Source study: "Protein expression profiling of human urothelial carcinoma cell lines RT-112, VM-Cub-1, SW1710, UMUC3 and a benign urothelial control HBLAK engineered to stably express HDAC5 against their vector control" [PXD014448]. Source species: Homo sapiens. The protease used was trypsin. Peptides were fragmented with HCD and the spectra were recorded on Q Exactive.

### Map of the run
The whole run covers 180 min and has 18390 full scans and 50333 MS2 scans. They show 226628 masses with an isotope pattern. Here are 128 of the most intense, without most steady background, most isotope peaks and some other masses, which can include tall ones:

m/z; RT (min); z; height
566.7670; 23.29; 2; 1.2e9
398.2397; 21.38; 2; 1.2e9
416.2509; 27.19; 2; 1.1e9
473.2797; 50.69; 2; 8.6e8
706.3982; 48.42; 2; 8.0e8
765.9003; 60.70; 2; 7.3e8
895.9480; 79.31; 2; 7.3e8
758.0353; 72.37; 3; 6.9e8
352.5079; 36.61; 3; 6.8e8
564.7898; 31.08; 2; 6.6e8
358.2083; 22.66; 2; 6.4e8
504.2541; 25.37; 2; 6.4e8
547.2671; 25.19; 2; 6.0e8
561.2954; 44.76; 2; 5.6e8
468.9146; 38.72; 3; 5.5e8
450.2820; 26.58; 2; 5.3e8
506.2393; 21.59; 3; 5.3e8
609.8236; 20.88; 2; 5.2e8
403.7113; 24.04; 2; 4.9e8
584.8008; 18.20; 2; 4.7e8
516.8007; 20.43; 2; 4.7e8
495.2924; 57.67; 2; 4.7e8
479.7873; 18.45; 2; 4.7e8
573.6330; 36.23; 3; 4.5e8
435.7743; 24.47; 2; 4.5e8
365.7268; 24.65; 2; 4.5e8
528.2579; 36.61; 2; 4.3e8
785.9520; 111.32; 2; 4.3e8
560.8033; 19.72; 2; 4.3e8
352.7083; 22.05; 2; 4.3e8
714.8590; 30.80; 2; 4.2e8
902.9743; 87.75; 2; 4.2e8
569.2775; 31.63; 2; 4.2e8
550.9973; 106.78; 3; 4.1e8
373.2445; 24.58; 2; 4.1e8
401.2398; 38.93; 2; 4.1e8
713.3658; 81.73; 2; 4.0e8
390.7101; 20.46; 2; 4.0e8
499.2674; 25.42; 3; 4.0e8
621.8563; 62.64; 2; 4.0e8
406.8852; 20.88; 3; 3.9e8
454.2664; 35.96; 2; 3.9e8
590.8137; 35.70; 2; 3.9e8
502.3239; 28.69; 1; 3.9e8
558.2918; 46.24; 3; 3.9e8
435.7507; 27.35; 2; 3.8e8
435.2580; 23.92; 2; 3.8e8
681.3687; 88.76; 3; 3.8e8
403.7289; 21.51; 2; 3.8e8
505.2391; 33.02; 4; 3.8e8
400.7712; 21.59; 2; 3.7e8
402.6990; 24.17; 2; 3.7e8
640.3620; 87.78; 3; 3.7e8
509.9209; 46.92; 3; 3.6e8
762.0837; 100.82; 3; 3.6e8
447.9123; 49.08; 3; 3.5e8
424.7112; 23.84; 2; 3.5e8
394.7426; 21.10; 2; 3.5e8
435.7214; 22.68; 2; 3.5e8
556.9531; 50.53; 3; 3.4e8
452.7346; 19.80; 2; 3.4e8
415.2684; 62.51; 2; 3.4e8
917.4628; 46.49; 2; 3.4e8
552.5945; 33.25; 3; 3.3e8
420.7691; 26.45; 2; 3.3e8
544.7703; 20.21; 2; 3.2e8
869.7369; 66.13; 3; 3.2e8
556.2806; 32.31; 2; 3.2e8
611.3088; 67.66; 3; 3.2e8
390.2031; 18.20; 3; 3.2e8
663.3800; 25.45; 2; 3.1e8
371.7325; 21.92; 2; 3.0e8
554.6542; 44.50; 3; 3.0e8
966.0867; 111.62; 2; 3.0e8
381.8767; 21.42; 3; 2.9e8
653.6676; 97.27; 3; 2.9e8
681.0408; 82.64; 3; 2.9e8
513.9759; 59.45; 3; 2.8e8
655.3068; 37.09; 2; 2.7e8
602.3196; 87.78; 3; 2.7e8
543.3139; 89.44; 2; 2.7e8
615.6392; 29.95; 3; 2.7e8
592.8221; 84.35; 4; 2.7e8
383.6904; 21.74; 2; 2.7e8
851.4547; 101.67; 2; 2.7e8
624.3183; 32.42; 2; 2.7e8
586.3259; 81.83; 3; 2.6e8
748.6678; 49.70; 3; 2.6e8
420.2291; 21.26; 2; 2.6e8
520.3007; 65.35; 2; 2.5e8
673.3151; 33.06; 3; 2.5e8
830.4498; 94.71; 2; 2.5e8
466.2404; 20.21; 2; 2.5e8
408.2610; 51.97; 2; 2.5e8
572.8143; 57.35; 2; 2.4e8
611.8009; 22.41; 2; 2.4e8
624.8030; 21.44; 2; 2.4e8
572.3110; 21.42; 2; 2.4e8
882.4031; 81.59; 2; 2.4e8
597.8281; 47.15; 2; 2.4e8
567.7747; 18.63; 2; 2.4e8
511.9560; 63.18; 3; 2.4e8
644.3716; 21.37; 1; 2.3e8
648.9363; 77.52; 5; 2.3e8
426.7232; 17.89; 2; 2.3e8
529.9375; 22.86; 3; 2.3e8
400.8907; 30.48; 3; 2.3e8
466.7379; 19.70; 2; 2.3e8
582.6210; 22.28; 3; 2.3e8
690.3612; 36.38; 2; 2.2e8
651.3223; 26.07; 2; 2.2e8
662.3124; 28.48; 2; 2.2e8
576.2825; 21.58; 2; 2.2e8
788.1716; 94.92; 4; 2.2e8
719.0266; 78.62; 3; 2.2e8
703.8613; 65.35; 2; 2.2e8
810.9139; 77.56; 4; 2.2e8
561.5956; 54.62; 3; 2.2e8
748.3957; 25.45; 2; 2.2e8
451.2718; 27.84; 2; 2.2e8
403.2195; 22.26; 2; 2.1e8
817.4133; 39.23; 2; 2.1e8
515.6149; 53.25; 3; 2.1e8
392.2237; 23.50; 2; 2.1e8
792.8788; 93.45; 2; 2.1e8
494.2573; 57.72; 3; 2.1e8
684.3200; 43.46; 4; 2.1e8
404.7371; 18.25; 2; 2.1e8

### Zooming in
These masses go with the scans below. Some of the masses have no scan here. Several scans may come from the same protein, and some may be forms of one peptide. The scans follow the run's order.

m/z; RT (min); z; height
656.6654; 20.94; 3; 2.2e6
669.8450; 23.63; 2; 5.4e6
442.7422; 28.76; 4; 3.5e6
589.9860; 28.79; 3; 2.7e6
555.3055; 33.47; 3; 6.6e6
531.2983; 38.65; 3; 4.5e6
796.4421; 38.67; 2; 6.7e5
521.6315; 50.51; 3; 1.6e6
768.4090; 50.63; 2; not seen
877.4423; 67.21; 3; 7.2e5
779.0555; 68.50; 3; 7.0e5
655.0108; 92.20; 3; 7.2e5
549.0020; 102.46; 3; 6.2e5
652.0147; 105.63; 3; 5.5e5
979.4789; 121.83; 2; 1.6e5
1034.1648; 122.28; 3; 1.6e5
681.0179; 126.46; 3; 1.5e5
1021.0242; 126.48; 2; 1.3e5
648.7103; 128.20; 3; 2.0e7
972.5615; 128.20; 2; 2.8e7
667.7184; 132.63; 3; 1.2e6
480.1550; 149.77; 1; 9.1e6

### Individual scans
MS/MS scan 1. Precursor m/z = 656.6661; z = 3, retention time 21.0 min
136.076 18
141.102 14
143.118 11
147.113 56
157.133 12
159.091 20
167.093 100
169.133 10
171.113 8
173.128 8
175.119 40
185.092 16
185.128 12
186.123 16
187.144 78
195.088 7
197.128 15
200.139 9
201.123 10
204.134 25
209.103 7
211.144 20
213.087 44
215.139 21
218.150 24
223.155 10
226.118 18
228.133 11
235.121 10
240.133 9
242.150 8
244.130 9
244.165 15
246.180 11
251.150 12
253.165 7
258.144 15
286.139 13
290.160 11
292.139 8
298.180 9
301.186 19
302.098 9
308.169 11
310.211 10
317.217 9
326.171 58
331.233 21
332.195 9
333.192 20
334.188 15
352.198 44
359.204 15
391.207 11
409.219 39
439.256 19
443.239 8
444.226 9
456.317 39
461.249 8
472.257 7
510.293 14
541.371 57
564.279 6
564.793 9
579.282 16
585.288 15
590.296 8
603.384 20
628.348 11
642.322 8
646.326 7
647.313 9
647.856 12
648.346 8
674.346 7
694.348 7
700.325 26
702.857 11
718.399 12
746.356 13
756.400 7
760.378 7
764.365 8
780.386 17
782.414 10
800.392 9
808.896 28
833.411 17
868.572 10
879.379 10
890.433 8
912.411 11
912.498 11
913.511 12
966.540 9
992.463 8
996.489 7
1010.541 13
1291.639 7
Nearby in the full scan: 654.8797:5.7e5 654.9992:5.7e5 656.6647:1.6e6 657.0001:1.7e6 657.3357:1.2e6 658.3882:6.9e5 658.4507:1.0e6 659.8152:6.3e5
Putative IDs:
1. TLHPDLGTDK(cam)DKEQWK | 50%
2. TLHPDLGTD(cam)KDKEQWK | 10%
3. TLHPDLGTDKDK(cam)EQWK | 5%
4. TLHPDLGTDKD(cam)KEQWK | 5%
Protein: L-lactate dehydrogenase A chain (LDHA, P00338), if the peptide is right
Ion assignments (top candidate):
- y1, 147.113
- imm(W), 159.091
- a2, 187.144
- b2-H2O, 197.128
- b2, 215.139
- int DLG, 286.139
- int PDL, 326.171
- y2, 333.192
- b3-H2O, 334.188
- b3, 352.198
- b8-H2O^2+, 409.219
- y3-H2O, 443.239
- y3-NH3, 444.226
- y3, 461.249
- b5, 564.279
- y14^3+, 585.288
- y4, 590.296
- y10^2+, 646.326
- y11-NH3^2+, 694.348
- y11^2+, 702.857
- y5, 718.399
- y12^2+, 760.378
- y13-NH3^2+, 800.392
- y13^2+, 808.896
- y6, 833.411
- y10, 1291.639

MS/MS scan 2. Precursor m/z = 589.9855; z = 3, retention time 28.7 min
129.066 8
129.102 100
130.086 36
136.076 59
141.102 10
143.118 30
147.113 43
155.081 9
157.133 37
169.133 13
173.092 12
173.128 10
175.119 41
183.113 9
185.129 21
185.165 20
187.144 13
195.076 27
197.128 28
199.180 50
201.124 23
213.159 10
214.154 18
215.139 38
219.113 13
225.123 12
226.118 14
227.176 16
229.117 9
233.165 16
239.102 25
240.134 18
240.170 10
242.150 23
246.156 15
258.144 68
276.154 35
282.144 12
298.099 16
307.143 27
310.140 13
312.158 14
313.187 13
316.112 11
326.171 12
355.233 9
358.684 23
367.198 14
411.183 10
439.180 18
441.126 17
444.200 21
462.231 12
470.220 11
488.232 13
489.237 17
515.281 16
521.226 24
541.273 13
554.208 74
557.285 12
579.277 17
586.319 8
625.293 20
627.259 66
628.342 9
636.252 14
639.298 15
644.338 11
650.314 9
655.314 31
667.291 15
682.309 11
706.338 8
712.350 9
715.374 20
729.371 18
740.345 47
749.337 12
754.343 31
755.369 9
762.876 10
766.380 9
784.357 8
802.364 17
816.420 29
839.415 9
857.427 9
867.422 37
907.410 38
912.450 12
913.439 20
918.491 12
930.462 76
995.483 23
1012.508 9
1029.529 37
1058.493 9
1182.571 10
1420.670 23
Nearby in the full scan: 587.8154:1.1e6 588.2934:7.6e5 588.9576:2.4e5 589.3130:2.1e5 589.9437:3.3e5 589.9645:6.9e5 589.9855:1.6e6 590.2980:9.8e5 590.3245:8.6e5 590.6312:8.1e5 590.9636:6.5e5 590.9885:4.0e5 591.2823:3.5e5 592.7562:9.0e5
Putative IDs:
1. ILQINKDDVTALHC(cam)K | 90%
Protein: Signal recognition particle subunit SRP72 (SRP72, O76094)
Ion assignments:
- y1-H2O, 129.102
- y1-NH3, 130.086
- y1, 147.113
- a2, 199.180
- b2, 227.176
- y2, 307.143
- b3, 355.233
- y3, 444.200
- y4, 557.285
- y6-NH3, 712.350
- y6, 729.371
- y13-NH3^2+, 762.876
- y9, 1058.493

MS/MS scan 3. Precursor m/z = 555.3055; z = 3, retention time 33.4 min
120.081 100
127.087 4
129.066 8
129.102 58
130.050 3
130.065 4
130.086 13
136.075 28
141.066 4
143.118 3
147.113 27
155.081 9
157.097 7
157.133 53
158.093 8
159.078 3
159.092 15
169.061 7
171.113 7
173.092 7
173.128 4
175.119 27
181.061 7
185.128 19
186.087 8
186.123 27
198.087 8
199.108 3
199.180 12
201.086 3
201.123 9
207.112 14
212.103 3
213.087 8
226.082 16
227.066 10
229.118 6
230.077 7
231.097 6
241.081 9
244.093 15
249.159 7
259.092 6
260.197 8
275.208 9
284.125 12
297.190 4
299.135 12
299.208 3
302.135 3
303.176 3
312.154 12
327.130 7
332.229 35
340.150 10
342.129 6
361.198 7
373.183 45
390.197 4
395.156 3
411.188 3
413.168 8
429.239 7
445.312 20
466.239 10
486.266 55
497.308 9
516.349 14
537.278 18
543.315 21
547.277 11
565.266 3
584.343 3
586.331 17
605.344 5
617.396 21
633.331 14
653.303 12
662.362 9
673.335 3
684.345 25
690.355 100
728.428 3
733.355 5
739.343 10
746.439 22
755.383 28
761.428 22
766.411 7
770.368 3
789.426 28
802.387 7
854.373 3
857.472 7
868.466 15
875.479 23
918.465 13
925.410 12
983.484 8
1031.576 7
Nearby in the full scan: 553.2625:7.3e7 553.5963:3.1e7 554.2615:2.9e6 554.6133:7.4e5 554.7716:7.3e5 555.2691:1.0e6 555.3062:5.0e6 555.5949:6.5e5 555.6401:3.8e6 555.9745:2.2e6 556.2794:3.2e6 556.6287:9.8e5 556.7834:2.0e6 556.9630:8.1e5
Putative IDs:
1. RTDIFGVEETAIGKK | 99%
Protein: Splicing factor 3A subunit 1 (SF3A1, Q15459)
Ion assignments:
- imm(F), 120.081
- y1-H2O, 129.102
- y1-NH3, 130.086
- int IG-CO, 143.118
- y1, 147.113
- int TA-H2O, 155.081
- int GV, 157.097
- int AI-CO, 157.133
- int IG, 171.113
- int TA, 173.092
- int AI, 185.128
- int GK, 186.123
- int DI-CO, 201.123
- int ET-H2O, 213.087
- int DI, 229.118
- int ET, 231.097
- int EE-H2O, 241.081
- int EE, 259.092
- y2, 275.208
- int ETA-H2O, 284.125
- int IGK, 299.208
- int ETA, 302.135
- y3, 332.229
- b3, 373.183
- y8-H2O^2+, 429.239
- y4, 445.312
- b4, 486.266
- y5, 516.349
- y6, 617.396
- b5, 633.331
- a6, 662.362
- b6-NH3, 673.335
- b6, 690.355
- y7-H2O, 728.428
- y7, 746.439
- a7, 761.428
- b7, 789.426
- y8-H2O, 857.472
- y8, 875.479
- b8, 918.465
- y10, 1031.576

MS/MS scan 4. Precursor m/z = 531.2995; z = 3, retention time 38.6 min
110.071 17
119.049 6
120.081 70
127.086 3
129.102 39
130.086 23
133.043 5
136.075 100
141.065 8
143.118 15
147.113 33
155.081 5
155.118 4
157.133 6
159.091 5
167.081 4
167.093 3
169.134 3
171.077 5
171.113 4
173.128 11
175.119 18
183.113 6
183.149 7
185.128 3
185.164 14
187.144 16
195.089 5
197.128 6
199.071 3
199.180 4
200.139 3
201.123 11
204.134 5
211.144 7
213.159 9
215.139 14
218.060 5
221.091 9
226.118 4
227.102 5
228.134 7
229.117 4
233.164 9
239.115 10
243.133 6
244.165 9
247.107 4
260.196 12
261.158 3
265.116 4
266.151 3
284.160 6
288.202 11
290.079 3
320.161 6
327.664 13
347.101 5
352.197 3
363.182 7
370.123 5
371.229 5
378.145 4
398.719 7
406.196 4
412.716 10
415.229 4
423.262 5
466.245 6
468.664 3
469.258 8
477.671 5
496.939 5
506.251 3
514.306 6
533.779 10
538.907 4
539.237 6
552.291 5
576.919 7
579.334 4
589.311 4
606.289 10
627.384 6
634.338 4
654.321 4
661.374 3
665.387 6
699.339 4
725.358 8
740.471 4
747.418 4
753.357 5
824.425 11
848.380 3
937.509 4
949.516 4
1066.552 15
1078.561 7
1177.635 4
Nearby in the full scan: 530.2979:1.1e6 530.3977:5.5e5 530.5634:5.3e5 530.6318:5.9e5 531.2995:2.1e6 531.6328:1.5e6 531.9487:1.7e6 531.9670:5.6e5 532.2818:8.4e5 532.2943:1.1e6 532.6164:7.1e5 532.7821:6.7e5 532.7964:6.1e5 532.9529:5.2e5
Putative IDs:
1. LSTLVETTLKETEK | 90%
Protein: Serine/threonine-protein phosphatase 5 (PPP5C, P53041)
Ion assignments:
- y1-H2O, 129.102
- y1-NH3, 130.086
- y1, 147.113
- a2, 173.128
- b2-H2O, 183.113
- b2, 201.123
- b3-H2O, 284.160
- y4, 506.251
- y10^2+, 589.311
- y5, 634.338
- y6, 747.418
- y8, 949.516
- y9, 1078.561
- y10, 1177.635

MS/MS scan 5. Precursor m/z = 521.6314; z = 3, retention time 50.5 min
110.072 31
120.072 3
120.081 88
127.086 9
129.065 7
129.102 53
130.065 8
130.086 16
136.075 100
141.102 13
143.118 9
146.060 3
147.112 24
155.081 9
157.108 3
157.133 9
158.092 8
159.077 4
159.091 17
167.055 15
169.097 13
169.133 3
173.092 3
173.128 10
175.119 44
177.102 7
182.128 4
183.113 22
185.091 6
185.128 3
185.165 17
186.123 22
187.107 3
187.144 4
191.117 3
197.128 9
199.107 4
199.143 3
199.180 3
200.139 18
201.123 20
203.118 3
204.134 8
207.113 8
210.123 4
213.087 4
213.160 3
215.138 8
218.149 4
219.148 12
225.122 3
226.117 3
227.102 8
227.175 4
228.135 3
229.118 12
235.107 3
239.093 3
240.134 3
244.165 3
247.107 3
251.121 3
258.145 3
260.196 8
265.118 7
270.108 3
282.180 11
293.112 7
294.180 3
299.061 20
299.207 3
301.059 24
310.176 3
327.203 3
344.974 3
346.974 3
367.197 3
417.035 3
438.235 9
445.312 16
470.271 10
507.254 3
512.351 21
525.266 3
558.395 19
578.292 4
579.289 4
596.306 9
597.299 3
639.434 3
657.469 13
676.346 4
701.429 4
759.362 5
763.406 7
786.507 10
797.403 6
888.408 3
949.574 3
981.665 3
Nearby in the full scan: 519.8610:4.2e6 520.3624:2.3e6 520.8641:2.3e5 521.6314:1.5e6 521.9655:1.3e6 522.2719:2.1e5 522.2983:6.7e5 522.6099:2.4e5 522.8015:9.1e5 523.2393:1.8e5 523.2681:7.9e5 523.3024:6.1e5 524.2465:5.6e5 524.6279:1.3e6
Putative IDs:
1. QVVESAYEVIK(cam)LK | 90%
Protein: L-lactate dehydrogenase A chain (LDHA, P00338)
Ion assignments:
- y1-H2O, 129.102
- y1-NH3, 130.086
- imm(Y), 136.075
- y1, 147.112
- a2, 200.139
- b2-H2O, 210.123
- b2, 228.135
- y2, 260.196
- a3, 299.207
- b3-NH3, 310.176
- b3, 327.203
- b4-H2O, 438.235
- y3, 445.312
- b5-H2O, 525.266
- y4, 558.395
- b6-H2O, 596.306
- y5, 657.469
- b7-H2O, 759.362
- y6, 786.507
- b8-H2O, 888.408
- y7, 949.574

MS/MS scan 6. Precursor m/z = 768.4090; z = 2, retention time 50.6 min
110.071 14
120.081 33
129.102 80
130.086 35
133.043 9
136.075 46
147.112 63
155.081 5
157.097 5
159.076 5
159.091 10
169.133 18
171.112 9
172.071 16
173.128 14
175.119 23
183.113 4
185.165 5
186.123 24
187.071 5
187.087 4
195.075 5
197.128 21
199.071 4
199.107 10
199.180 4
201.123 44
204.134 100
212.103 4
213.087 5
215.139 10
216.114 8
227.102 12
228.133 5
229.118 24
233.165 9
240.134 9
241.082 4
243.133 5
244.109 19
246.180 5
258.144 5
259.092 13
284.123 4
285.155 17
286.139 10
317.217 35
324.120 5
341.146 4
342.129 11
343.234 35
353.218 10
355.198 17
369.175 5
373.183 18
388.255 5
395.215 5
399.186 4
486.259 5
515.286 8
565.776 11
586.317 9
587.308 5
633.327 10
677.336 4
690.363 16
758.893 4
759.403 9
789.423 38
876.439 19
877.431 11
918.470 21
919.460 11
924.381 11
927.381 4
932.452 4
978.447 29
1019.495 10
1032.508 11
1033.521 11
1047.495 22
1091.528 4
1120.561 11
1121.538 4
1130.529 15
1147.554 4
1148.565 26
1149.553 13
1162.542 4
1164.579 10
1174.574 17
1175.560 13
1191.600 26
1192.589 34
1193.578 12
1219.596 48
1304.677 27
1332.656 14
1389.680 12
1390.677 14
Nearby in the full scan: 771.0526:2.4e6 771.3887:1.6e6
Compared with scan 3, this peptide measures about 128.09 Da lighter. The peaks in common include that scan's b3, b4, b5, b6, b7, b8 and y1. Shifted by that mass: scan 3's y3 to 204.134 (y2 here), y4 to 317.217 (y3 here), y5 to 388.255 (y4 here).
Putative IDs:
1. RTDIFGVEETAIGK | 99%
Protein: Splicing factor 3A subunit 1 (SF3A1, Q15459)
Ion assignments:
- imm(F), 120.081
- y1-H2O, 129.102
- y1-NH3, 130.086
- y1, 147.112
- y2-H2O, 186.123
- y2, 204.134
- int GVE, 286.139
- y3, 317.217
- b3, 373.183
- y4, 388.255
- b7^2+, 395.215
- b4, 486.259
- b10-H2O^2+, 565.776
- b5, 633.327
- b6, 690.363
- prec-H2O^2+, 759.403
- b7, 789.423
- b8, 918.470
- y10-NH3, 1033.521
- b9, 1047.495
- a10, 1120.561
- b10-H2O, 1130.529
- b10, 1148.565
- a11, 1191.600
- b11, 1219.596
- a12, 1304.677
- b12, 1332.656
- b13, 1389.680
- b13 13C, 1390.677

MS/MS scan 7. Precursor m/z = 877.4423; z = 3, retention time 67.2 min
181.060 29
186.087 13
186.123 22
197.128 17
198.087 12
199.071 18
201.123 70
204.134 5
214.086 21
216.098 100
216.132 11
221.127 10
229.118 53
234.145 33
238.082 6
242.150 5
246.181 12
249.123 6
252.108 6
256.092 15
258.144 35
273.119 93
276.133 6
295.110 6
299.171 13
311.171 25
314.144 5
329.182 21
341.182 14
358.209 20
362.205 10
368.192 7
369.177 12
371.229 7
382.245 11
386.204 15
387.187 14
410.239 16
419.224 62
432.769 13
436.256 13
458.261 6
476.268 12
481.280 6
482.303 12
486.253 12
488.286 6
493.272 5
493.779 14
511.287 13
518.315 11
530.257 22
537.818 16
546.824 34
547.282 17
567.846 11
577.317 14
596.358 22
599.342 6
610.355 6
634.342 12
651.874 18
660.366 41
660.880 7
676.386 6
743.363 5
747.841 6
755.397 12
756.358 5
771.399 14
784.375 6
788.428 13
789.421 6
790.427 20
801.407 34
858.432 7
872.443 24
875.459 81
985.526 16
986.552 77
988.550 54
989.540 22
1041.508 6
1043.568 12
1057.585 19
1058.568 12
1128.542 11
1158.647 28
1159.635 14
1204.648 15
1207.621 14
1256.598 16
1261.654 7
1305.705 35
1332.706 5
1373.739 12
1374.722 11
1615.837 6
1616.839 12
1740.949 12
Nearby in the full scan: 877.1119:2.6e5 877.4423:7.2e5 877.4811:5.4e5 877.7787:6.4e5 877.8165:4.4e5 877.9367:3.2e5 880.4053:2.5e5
Putative IDs:
1. SQGLSQLYHNQSQGLLSQLQGQSK at M+1 | 75%
2. SQGLSQLYHNQSQ(deam)GLLSQLQGQSK | 10%
Protein: Eukaryotic translation initiation factor 4 gamma 2 (EIF4G2, P78344)
Ion assignments (top candidate):
- b2-H2O, 198.087
- b2-NH3, 199.071
- b2, 216.098
- y2-H2O, 216.132
- y2, 234.145
- b3-NH3, 256.092
- int GLS, 258.144
- b3, 273.119
- int QGL, 299.171
- int LSQ-H2O, 311.171
- int QGQ, 314.144
- int LSQ, 329.182
- a4, 358.209
- y3, 362.205
- b4-H2O, 368.192
- b4-NH3, 369.177
- int GLLS, 371.229
- b4, 386.204
- y4, 419.224
- y5-NH3, 530.257
- y5, 547.282
- y6, 660.366
- y7-NH3, 771.399
- y7, 788.428
- y8-NH3, 858.432
- y8, 875.459
- y9, 988.550
- b10, 1128.542
- y11, 1158.647
- y22^2+, 1207.621
- b11, 1256.598
- y13, 1373.739
- y15, 1615.837
- y15 13C, 1616.839

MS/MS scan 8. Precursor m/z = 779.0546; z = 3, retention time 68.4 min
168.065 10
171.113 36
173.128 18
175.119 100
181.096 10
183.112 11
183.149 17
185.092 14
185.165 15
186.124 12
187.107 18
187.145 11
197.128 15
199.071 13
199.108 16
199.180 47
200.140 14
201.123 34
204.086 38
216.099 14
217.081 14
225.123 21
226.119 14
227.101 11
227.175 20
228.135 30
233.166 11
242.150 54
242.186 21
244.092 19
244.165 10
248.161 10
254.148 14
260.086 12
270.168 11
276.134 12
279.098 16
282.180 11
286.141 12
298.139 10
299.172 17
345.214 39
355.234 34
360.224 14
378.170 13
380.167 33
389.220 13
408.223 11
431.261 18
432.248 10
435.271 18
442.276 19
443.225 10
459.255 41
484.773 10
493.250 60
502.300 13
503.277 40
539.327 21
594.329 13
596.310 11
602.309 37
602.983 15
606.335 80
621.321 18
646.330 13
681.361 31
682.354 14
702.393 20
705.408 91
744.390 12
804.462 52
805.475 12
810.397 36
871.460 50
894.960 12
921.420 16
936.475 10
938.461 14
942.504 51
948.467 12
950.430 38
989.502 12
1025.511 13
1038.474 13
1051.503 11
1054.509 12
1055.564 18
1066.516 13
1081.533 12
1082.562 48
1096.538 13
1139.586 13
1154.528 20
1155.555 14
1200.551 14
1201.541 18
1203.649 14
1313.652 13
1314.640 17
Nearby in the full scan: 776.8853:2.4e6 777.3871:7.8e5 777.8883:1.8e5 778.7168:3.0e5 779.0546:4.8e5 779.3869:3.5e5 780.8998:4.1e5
Putative IDs:
1. (cam)-GAHGIIVVYDVTDQESYANVK | 45%
2. GAH(cam)GIIVVYDVTDQESYANVK | 25%
Protein: Ras-related protein Rab-1B (RAB1B, Q9H0U4), if the peptide is right
Ion assignments (top candidate):
- y3, 360.224
- b4, 380.167
- y4, 431.261
- b5, 493.250
- y5, 594.329
- b6, 606.335
- y6, 681.361
- b7, 705.408
- b8, 804.462
- y7, 810.397
- y8-NH3, 921.420
- y8, 938.461
- b10, 1082.562
- y10, 1154.528

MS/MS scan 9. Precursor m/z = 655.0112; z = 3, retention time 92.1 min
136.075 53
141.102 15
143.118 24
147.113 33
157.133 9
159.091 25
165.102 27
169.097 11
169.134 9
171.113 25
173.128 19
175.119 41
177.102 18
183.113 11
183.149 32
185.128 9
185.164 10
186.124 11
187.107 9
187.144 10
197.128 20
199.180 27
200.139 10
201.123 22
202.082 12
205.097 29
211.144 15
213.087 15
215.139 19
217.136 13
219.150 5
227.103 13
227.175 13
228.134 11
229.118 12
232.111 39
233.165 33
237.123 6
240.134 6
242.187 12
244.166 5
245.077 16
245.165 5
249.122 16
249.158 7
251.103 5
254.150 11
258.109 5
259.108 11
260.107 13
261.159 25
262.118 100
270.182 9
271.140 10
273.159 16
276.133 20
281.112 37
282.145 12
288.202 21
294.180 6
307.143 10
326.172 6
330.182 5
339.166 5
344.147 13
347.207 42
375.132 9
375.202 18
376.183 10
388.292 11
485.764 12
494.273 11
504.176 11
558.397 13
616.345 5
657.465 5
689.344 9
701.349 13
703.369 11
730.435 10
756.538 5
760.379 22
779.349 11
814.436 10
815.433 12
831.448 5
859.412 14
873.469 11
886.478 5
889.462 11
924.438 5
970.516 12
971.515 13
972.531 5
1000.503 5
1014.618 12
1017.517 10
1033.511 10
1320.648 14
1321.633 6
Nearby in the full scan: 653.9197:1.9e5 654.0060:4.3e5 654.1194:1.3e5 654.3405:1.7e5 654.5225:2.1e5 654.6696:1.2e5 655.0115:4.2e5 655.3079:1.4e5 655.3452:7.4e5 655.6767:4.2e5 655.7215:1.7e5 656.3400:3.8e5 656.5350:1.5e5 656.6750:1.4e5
Putative IDs:
1. C(cam)VDEVAFQEEVVAVLKK | 90%
Protein: Replication factor C subunit 4 (RFC4, P35249)
Ion assignments:
- y1, 147.113
- a2, 232.111
- b2, 260.107
- b3, 375.132
- y3, 388.292
- b4, 504.176
- y5, 558.397
- y6, 657.465
- y13^2+, 730.435
- y7, 756.538
- y9, 1014.618

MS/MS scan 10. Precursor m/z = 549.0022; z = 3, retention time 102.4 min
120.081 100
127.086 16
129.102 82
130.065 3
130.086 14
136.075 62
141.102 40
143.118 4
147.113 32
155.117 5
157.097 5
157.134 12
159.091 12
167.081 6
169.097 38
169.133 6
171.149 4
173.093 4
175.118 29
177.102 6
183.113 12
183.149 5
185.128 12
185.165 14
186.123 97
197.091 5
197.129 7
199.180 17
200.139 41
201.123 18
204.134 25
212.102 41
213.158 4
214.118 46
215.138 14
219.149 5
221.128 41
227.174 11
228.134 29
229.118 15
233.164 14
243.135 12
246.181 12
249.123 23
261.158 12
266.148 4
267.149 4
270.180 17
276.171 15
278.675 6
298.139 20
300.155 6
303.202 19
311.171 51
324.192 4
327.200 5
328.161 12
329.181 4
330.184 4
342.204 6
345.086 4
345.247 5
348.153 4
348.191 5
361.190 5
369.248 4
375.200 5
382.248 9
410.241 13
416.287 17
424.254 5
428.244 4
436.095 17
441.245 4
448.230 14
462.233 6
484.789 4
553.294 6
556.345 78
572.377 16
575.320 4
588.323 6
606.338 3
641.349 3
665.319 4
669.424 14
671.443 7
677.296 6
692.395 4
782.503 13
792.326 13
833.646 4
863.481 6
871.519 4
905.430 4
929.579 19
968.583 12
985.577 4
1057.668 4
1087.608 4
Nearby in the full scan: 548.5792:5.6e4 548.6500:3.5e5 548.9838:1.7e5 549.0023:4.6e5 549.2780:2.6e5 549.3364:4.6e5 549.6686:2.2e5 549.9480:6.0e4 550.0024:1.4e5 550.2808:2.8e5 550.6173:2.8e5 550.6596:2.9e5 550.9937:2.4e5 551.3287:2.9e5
Putative IDs:
1. NVNIFKFIIPNVVK | 99%
Protein: L-lactate dehydrogenase A chain (LDHA, P00338)
Ion assignments:
- imm(F), 120.081
- y1-H2O, 129.102
- y1-NH3, 130.086
- y1, 147.113
- a2, 186.123
- b2-NH3, 197.091
- b2, 214.118
- y2, 246.181
- y5^2+, 278.675
- int PNV, 311.171
- int VNI, 327.200
- b3, 328.161
- y3, 345.247
- int NIF, 375.200
- int PNVV, 410.241
- int IPNV, 424.254
- b4, 441.245
- y5, 556.345
- b5, 588.323
- y6, 669.424
- y7, 782.503
- b7, 863.481
- y8, 929.579
- y9, 1057.668

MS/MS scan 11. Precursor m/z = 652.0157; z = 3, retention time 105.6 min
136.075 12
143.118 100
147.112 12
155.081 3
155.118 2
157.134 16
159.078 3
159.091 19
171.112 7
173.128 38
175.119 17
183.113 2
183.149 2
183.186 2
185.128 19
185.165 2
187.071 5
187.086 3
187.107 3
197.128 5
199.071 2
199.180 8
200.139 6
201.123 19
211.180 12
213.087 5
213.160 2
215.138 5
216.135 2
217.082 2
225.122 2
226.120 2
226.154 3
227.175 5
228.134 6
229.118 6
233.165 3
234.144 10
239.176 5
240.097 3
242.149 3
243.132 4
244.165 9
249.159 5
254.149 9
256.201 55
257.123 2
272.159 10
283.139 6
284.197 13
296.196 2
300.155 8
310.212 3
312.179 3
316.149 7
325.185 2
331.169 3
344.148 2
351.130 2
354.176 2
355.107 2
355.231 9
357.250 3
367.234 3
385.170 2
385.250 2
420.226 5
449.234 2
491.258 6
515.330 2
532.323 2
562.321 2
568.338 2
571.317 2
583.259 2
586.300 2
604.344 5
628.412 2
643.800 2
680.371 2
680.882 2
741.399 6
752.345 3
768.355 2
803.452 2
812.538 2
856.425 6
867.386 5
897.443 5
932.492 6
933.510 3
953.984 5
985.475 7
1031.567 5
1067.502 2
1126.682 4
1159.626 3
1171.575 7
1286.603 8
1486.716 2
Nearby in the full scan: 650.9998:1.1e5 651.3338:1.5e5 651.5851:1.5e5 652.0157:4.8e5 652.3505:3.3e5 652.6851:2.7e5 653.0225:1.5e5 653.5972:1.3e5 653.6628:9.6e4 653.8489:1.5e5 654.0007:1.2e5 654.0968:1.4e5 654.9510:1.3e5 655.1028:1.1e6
Putative IDs:
1. (cam)-LIALSIDSVEDHLAWSK | 90%
Protein: Peroxiredoxin-6 (PRDX6, P30041)
Ion assignments:
- a1, 143.118
- y1, 147.112
- int IA-CO, 157.134
- imm(W), 159.091
- b1, 171.112
- int LS-CO, 173.128
- int LS-H2O, 183.113
- int IA, 185.128
- int SV, 187.107
- int LS, 201.123
- y2-H2O, 216.135
- int ID, 229.118
- y2, 234.144
- int ALS-H2O, 254.149
- a2, 256.201
- int ALS, 272.159
- b2, 284.197
- int SID, 316.149
- b3, 355.231
- y3, 420.226
- y4, 491.258
- y10^2+, 586.300
- y5, 604.344
- y11^2+, 643.800
- y6, 741.399
- y7, 856.425
- y8, 985.475
- y9-NH3, 1067.502
- y10, 1171.575
- y11, 1286.603
- y13, 1486.716

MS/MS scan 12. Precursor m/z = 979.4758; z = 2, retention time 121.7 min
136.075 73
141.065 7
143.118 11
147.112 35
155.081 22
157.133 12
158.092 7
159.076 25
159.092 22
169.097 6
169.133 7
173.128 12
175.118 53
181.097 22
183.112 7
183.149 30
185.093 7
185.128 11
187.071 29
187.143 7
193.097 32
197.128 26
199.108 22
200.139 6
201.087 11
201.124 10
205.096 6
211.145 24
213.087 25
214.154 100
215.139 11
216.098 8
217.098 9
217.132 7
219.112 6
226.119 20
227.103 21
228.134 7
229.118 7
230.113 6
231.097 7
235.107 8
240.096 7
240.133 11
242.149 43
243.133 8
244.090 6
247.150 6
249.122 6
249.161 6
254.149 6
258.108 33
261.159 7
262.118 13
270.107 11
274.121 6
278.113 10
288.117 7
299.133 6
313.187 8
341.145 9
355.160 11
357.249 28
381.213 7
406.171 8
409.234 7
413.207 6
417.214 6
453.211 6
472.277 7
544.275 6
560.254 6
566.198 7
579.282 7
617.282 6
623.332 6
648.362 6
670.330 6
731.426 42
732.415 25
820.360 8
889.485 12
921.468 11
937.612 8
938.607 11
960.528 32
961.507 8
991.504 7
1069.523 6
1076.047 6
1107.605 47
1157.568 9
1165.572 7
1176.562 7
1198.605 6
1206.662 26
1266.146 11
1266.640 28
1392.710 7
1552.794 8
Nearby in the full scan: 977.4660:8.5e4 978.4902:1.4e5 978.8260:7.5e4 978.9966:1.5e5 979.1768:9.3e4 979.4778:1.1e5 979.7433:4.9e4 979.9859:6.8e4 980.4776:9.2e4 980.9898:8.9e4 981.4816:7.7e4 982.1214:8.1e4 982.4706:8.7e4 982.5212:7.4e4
Putative IDs:
1. (cam)-YGQC(cam)WVFAAVAC(cam)TVLR | 70%
Protein: Protein-glutamine gamma-glutamyltransferase 2 (TGM2, P21980), if the peptide is right
Ion assignments:
- imm(Y), 136.075
- y1-NH3, 158.092
- imm(W), 159.092
- y1, 175.118
- a1, 193.097
- int AAV, 242.149
- b2, 278.113
- int AAVA, 313.187
- b3, 406.171
- b4, 566.198
- y5, 648.362
- y8, 889.485
- y9, 960.528
- y10, 1107.605
- y11, 1206.662
- y13, 1552.794

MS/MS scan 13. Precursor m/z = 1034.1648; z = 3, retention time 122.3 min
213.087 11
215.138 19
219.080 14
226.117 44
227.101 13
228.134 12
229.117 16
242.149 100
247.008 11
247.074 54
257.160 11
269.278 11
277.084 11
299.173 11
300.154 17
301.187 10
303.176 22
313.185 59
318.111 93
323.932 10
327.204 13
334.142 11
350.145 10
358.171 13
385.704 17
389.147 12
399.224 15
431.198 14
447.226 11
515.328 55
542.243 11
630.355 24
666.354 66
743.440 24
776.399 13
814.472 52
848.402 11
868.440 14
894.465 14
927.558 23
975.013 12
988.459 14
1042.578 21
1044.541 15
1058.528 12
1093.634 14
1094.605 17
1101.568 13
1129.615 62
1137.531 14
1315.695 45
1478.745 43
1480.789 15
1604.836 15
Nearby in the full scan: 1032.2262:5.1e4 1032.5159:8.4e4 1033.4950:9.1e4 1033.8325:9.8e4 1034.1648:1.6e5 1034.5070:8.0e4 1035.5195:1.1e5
Putative IDs:
1. AAVALDFDYEHNC(cam)LYWSDLALDVIQR at M+3 | 85%
Protein: Sortilin-related receptor (SORL1, Q92673)
Ion assignments:
- int LD, 229.117
- b3, 242.149
- int ALD, 300.154
- y2, 303.176
- b4, 313.185
- int YW, 350.145
- y7-NH3^2+, 399.224
- y4, 515.328
- y5, 630.355
- y6, 743.440
- y7, 814.472
- y8, 927.558
- y9, 1042.578
- y10, 1129.615
- y11, 1315.695
- y12, 1478.745

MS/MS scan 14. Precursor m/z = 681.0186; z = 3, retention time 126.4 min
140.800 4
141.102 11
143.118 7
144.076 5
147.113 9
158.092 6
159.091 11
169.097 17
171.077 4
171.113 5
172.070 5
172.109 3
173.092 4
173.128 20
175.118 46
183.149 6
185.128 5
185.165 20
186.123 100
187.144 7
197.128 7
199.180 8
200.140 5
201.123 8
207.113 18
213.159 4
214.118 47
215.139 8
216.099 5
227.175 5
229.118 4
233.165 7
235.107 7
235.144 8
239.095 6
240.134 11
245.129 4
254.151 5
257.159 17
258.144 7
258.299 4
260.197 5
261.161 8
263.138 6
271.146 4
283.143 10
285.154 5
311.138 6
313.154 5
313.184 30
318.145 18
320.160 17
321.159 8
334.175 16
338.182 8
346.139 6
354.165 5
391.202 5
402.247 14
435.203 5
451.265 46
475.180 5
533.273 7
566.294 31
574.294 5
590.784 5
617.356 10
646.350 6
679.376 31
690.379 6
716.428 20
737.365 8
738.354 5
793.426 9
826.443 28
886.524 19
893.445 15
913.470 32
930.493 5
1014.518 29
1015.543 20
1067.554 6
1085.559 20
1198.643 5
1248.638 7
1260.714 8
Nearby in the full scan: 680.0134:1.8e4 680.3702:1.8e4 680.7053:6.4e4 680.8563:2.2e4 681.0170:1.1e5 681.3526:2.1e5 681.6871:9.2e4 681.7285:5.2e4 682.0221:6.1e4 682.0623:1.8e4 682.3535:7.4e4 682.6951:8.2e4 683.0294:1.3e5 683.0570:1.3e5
Putative IDs:
1. NVVYGIFYATSFLDLYR | 99%
Protein: Sortilin-related receptor (SORL1, Q92673)
Ion assignments:
- int GI-CO, 143.118
- y1-NH3, 158.092
- int GI, 171.113
- int AT, 173.092
- y1, 175.118
- a2, 186.123
- int LD-CO, 201.123
- int YA-CO, 207.113
- b2, 214.118
- int LD, 229.118
- int IF-CO, 233.165
- int YA, 235.107
- int VY-CO, 235.144
- int IF, 261.161
- int VY, 263.138
- int FY-CO, 283.143
- int FY, 311.138
- b3, 313.184
- int VYG, 320.160
- y2-NH3, 321.159
- int YGI, 334.175
- y2, 338.182
- y3, 451.265
- b5, 533.273
- y4, 566.294
- b6, 646.350
- y5, 679.376
- b7, 793.426
- y6, 826.443
- y7, 913.470
- y8, 1014.518
- y9-H2O, 1067.554
- y9, 1085.559
- y10, 1248.638

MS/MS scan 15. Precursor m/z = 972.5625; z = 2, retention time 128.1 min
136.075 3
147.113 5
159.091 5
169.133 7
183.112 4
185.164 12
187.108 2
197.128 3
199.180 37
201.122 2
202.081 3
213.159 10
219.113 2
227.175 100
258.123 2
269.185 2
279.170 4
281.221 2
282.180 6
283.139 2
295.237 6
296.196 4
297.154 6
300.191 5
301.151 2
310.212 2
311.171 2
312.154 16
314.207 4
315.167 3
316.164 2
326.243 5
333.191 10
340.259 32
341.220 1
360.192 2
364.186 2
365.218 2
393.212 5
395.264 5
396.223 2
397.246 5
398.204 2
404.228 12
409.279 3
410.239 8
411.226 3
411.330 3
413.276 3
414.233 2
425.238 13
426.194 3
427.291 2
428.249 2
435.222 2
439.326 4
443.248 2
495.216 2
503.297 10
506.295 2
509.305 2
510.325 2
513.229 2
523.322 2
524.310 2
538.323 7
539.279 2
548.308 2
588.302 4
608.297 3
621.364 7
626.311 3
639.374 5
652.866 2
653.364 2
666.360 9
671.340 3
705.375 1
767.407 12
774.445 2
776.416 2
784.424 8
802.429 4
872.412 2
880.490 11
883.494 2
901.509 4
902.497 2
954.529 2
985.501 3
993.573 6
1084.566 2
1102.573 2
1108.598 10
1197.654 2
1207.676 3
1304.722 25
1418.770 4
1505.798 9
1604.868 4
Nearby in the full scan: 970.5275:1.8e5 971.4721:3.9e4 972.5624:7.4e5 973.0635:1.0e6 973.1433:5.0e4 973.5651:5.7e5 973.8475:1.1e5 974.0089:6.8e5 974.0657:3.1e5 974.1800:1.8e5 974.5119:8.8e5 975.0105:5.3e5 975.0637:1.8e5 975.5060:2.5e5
Putative IDs:
1. LLIVSNPVDILTYVAWK | 90%
2. LIIVSNPVDILTYVAWK | 10%
Protein: L-lactate dehydrogenase A chain (LDHA, P00338) (or a close relative)
Ion assignments (top candidate):
- imm(Y), 136.075
- y1, 147.113
- imm(W), 159.091
- int PV-CO, 169.133
- int IV-CO, 185.164
- int VS, 187.108
- int PV, 197.128
- a2, 199.180
- int SN, 202.081
- int IV, 213.159
- b2, 227.175
- int AW, 258.123
- int IVS-H2O, 282.180
- int VSN-H2O, 283.139
- int IVS, 300.191
- int VSN, 301.151
- int NPV, 311.171
- int PVD, 312.154
- y2-NH3, 316.164
- int LIV, 326.243
- y2, 333.191
- b3, 340.259
- int TYV, 364.186
- int VSNP, 398.204
- y3, 404.228
- a4, 411.330
- int LIVS, 413.276
- int IVSN, 414.233
- int PVDI, 425.238
- int NPVD, 426.194
- int TYVA, 435.222
- b4, 439.326
- int DILT, 443.248
- y4, 503.297
- int PVDIL, 538.323
- int PVDILT, 639.374
- y11^2+, 652.866
- y11^2+ 13C, 653.364
- y5, 666.360
- y6, 767.407
- y7, 880.490
- y8, 993.573
- y9, 1108.598
- y10, 1207.676
- y11, 1304.722
- y12, 1418.770
- y13, 1505.798
- y14, 1604.868

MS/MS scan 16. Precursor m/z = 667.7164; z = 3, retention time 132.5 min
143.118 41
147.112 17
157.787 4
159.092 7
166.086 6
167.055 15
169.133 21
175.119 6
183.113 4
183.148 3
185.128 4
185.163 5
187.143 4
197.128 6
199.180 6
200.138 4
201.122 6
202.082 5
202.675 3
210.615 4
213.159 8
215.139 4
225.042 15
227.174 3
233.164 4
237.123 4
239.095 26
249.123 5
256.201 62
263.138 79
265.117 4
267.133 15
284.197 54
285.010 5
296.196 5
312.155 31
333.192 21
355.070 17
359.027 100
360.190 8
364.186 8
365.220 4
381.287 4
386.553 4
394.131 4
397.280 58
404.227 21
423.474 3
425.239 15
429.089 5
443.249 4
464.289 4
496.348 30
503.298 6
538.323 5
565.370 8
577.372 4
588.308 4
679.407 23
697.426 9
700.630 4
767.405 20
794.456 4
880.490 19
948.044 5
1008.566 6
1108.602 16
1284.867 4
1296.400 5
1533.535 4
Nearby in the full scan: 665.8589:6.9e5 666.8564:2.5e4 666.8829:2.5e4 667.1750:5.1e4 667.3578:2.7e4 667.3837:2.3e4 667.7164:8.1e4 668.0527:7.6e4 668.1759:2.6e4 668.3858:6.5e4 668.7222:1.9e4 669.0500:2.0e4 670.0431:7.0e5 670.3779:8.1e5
Relative to scan 15, this peptide measures about 57.02 Da heavier. Recurring here: scan 15's y1, y2, y3, y4, y6, y7 and y9. Moved by the same mass: scan 15's b2 to 284.197, b3 to 397.280, b4 to 496.348.
Putative IDs:
1. (cam)-LLIVSNPVDILTYVAWK | 75%
Protein: L-lactate dehydrogenase A chain (LDHA, P00338) (or a close relative), if the peptide is right
Ion assignments:
- a1, 143.118
- y1, 147.112
- imm(W), 159.092
- int PV-CO, 169.133
- int IV-CO, 185.163
- int LT-CO, 187.143
- int PV, 197.128
- int LI-CO, 199.180
- int SN, 202.082
- int IV, 213.159
- int LT, 215.139
- int LI, 227.174
- int TY-CO, 237.123
- a2, 256.201
- int YV, 263.138
- int TY, 265.117
- b2, 284.197
- int PVD, 312.155
- y2, 333.192
- int TYV, 364.186
- b3, 397.280
- y3, 404.227
- int PVDI, 425.239
- int DILT, 443.249
- b4, 496.348
- y4, 503.298
- int PVDIL, 538.323
- b5-H2O, 565.370
- b6-H2O, 679.407
- b6, 697.426
- y6, 767.405
- y7, 880.490
- b9, 1008.566
- y9, 1108.602

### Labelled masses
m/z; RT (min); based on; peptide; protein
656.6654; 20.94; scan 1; TLHPDLGTDK(cam)DKEQWK (uncertain); LDHA, if the peptide is right
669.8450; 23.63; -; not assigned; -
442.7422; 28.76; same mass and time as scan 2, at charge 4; ILQINKDDVTALHC(cam)K; SRP72
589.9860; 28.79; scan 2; ILQINKDDVTALHC(cam)K; SRP72
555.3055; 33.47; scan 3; RTDIFGVEETAIGKK; SF3A1
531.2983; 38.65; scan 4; LSTLVETTLKETEK; PPP5C
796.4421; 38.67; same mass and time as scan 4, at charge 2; LSTLVETTLKETEK; PPP5C
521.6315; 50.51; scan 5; QVVESAYEVIK(cam)LK; LDHA
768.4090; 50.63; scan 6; RTDIFGVEETAIGK; SF3A1
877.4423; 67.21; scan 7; SQGLSQLYHNQSQGLLSQLQGQSK at M+1 (uncertain); EIF4G2
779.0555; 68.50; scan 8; (cam)-GAHGIIVVYDVTDQESYANVK (only a guess); RAB1B, if the peptide is right
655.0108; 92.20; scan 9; C(cam)VDEVAFQEEVVAVLKK; RFC4
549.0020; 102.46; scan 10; NVNIFKFIIPNVVK; LDHA
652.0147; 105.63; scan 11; (cam)-LIALSIDSVEDHLAWSK; PRDX6
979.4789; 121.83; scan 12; (cam)-YGQC(cam)WVFAAVAC(cam)TVLR (uncertain); TGM2, if the peptide is right
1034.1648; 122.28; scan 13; AAVALDFDYEHNC(cam)LYWSDLALDVIQR at M+3; SORL1
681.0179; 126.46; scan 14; NVVYGIFYATSFLDLYR; SORL1
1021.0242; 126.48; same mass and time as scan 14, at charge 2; NVVYGIFYATSFLDLYR; SORL1
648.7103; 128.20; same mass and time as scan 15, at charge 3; LLIVSNPVDILTYVAWK; LDHA (or a close relative)
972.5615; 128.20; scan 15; LLIVSNPVDILTYVAWK; LDHA (or a close relative)
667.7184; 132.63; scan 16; (cam)-LLIVSNPVDILTYVAWK (uncertain); LDHA (or a close relative), if the peptide is right
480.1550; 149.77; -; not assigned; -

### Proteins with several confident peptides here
- Scans 3 and 6: 2 peptides of Splicing factor 3A subunit 1 (SF3A1, Q15459). These scans cover residues 473-487 of its 793 residues.
- Scans 5, 10 and 15: 3 peptides of L-lactate dehydrogenase A chain (LDHA, P00338). These scans cover residues 113-126, 133-149 and 233-245 of its 332 residues. 1 of the peptides could also come from a close relative. Scans 1 and 16 may belong here too.
- Scans 13 and 14: 2 peptides of Sortilin-related receptor (SORL1, Q92673). These scans cover residues 789-814 and 1867-1883 of its 2214 residues.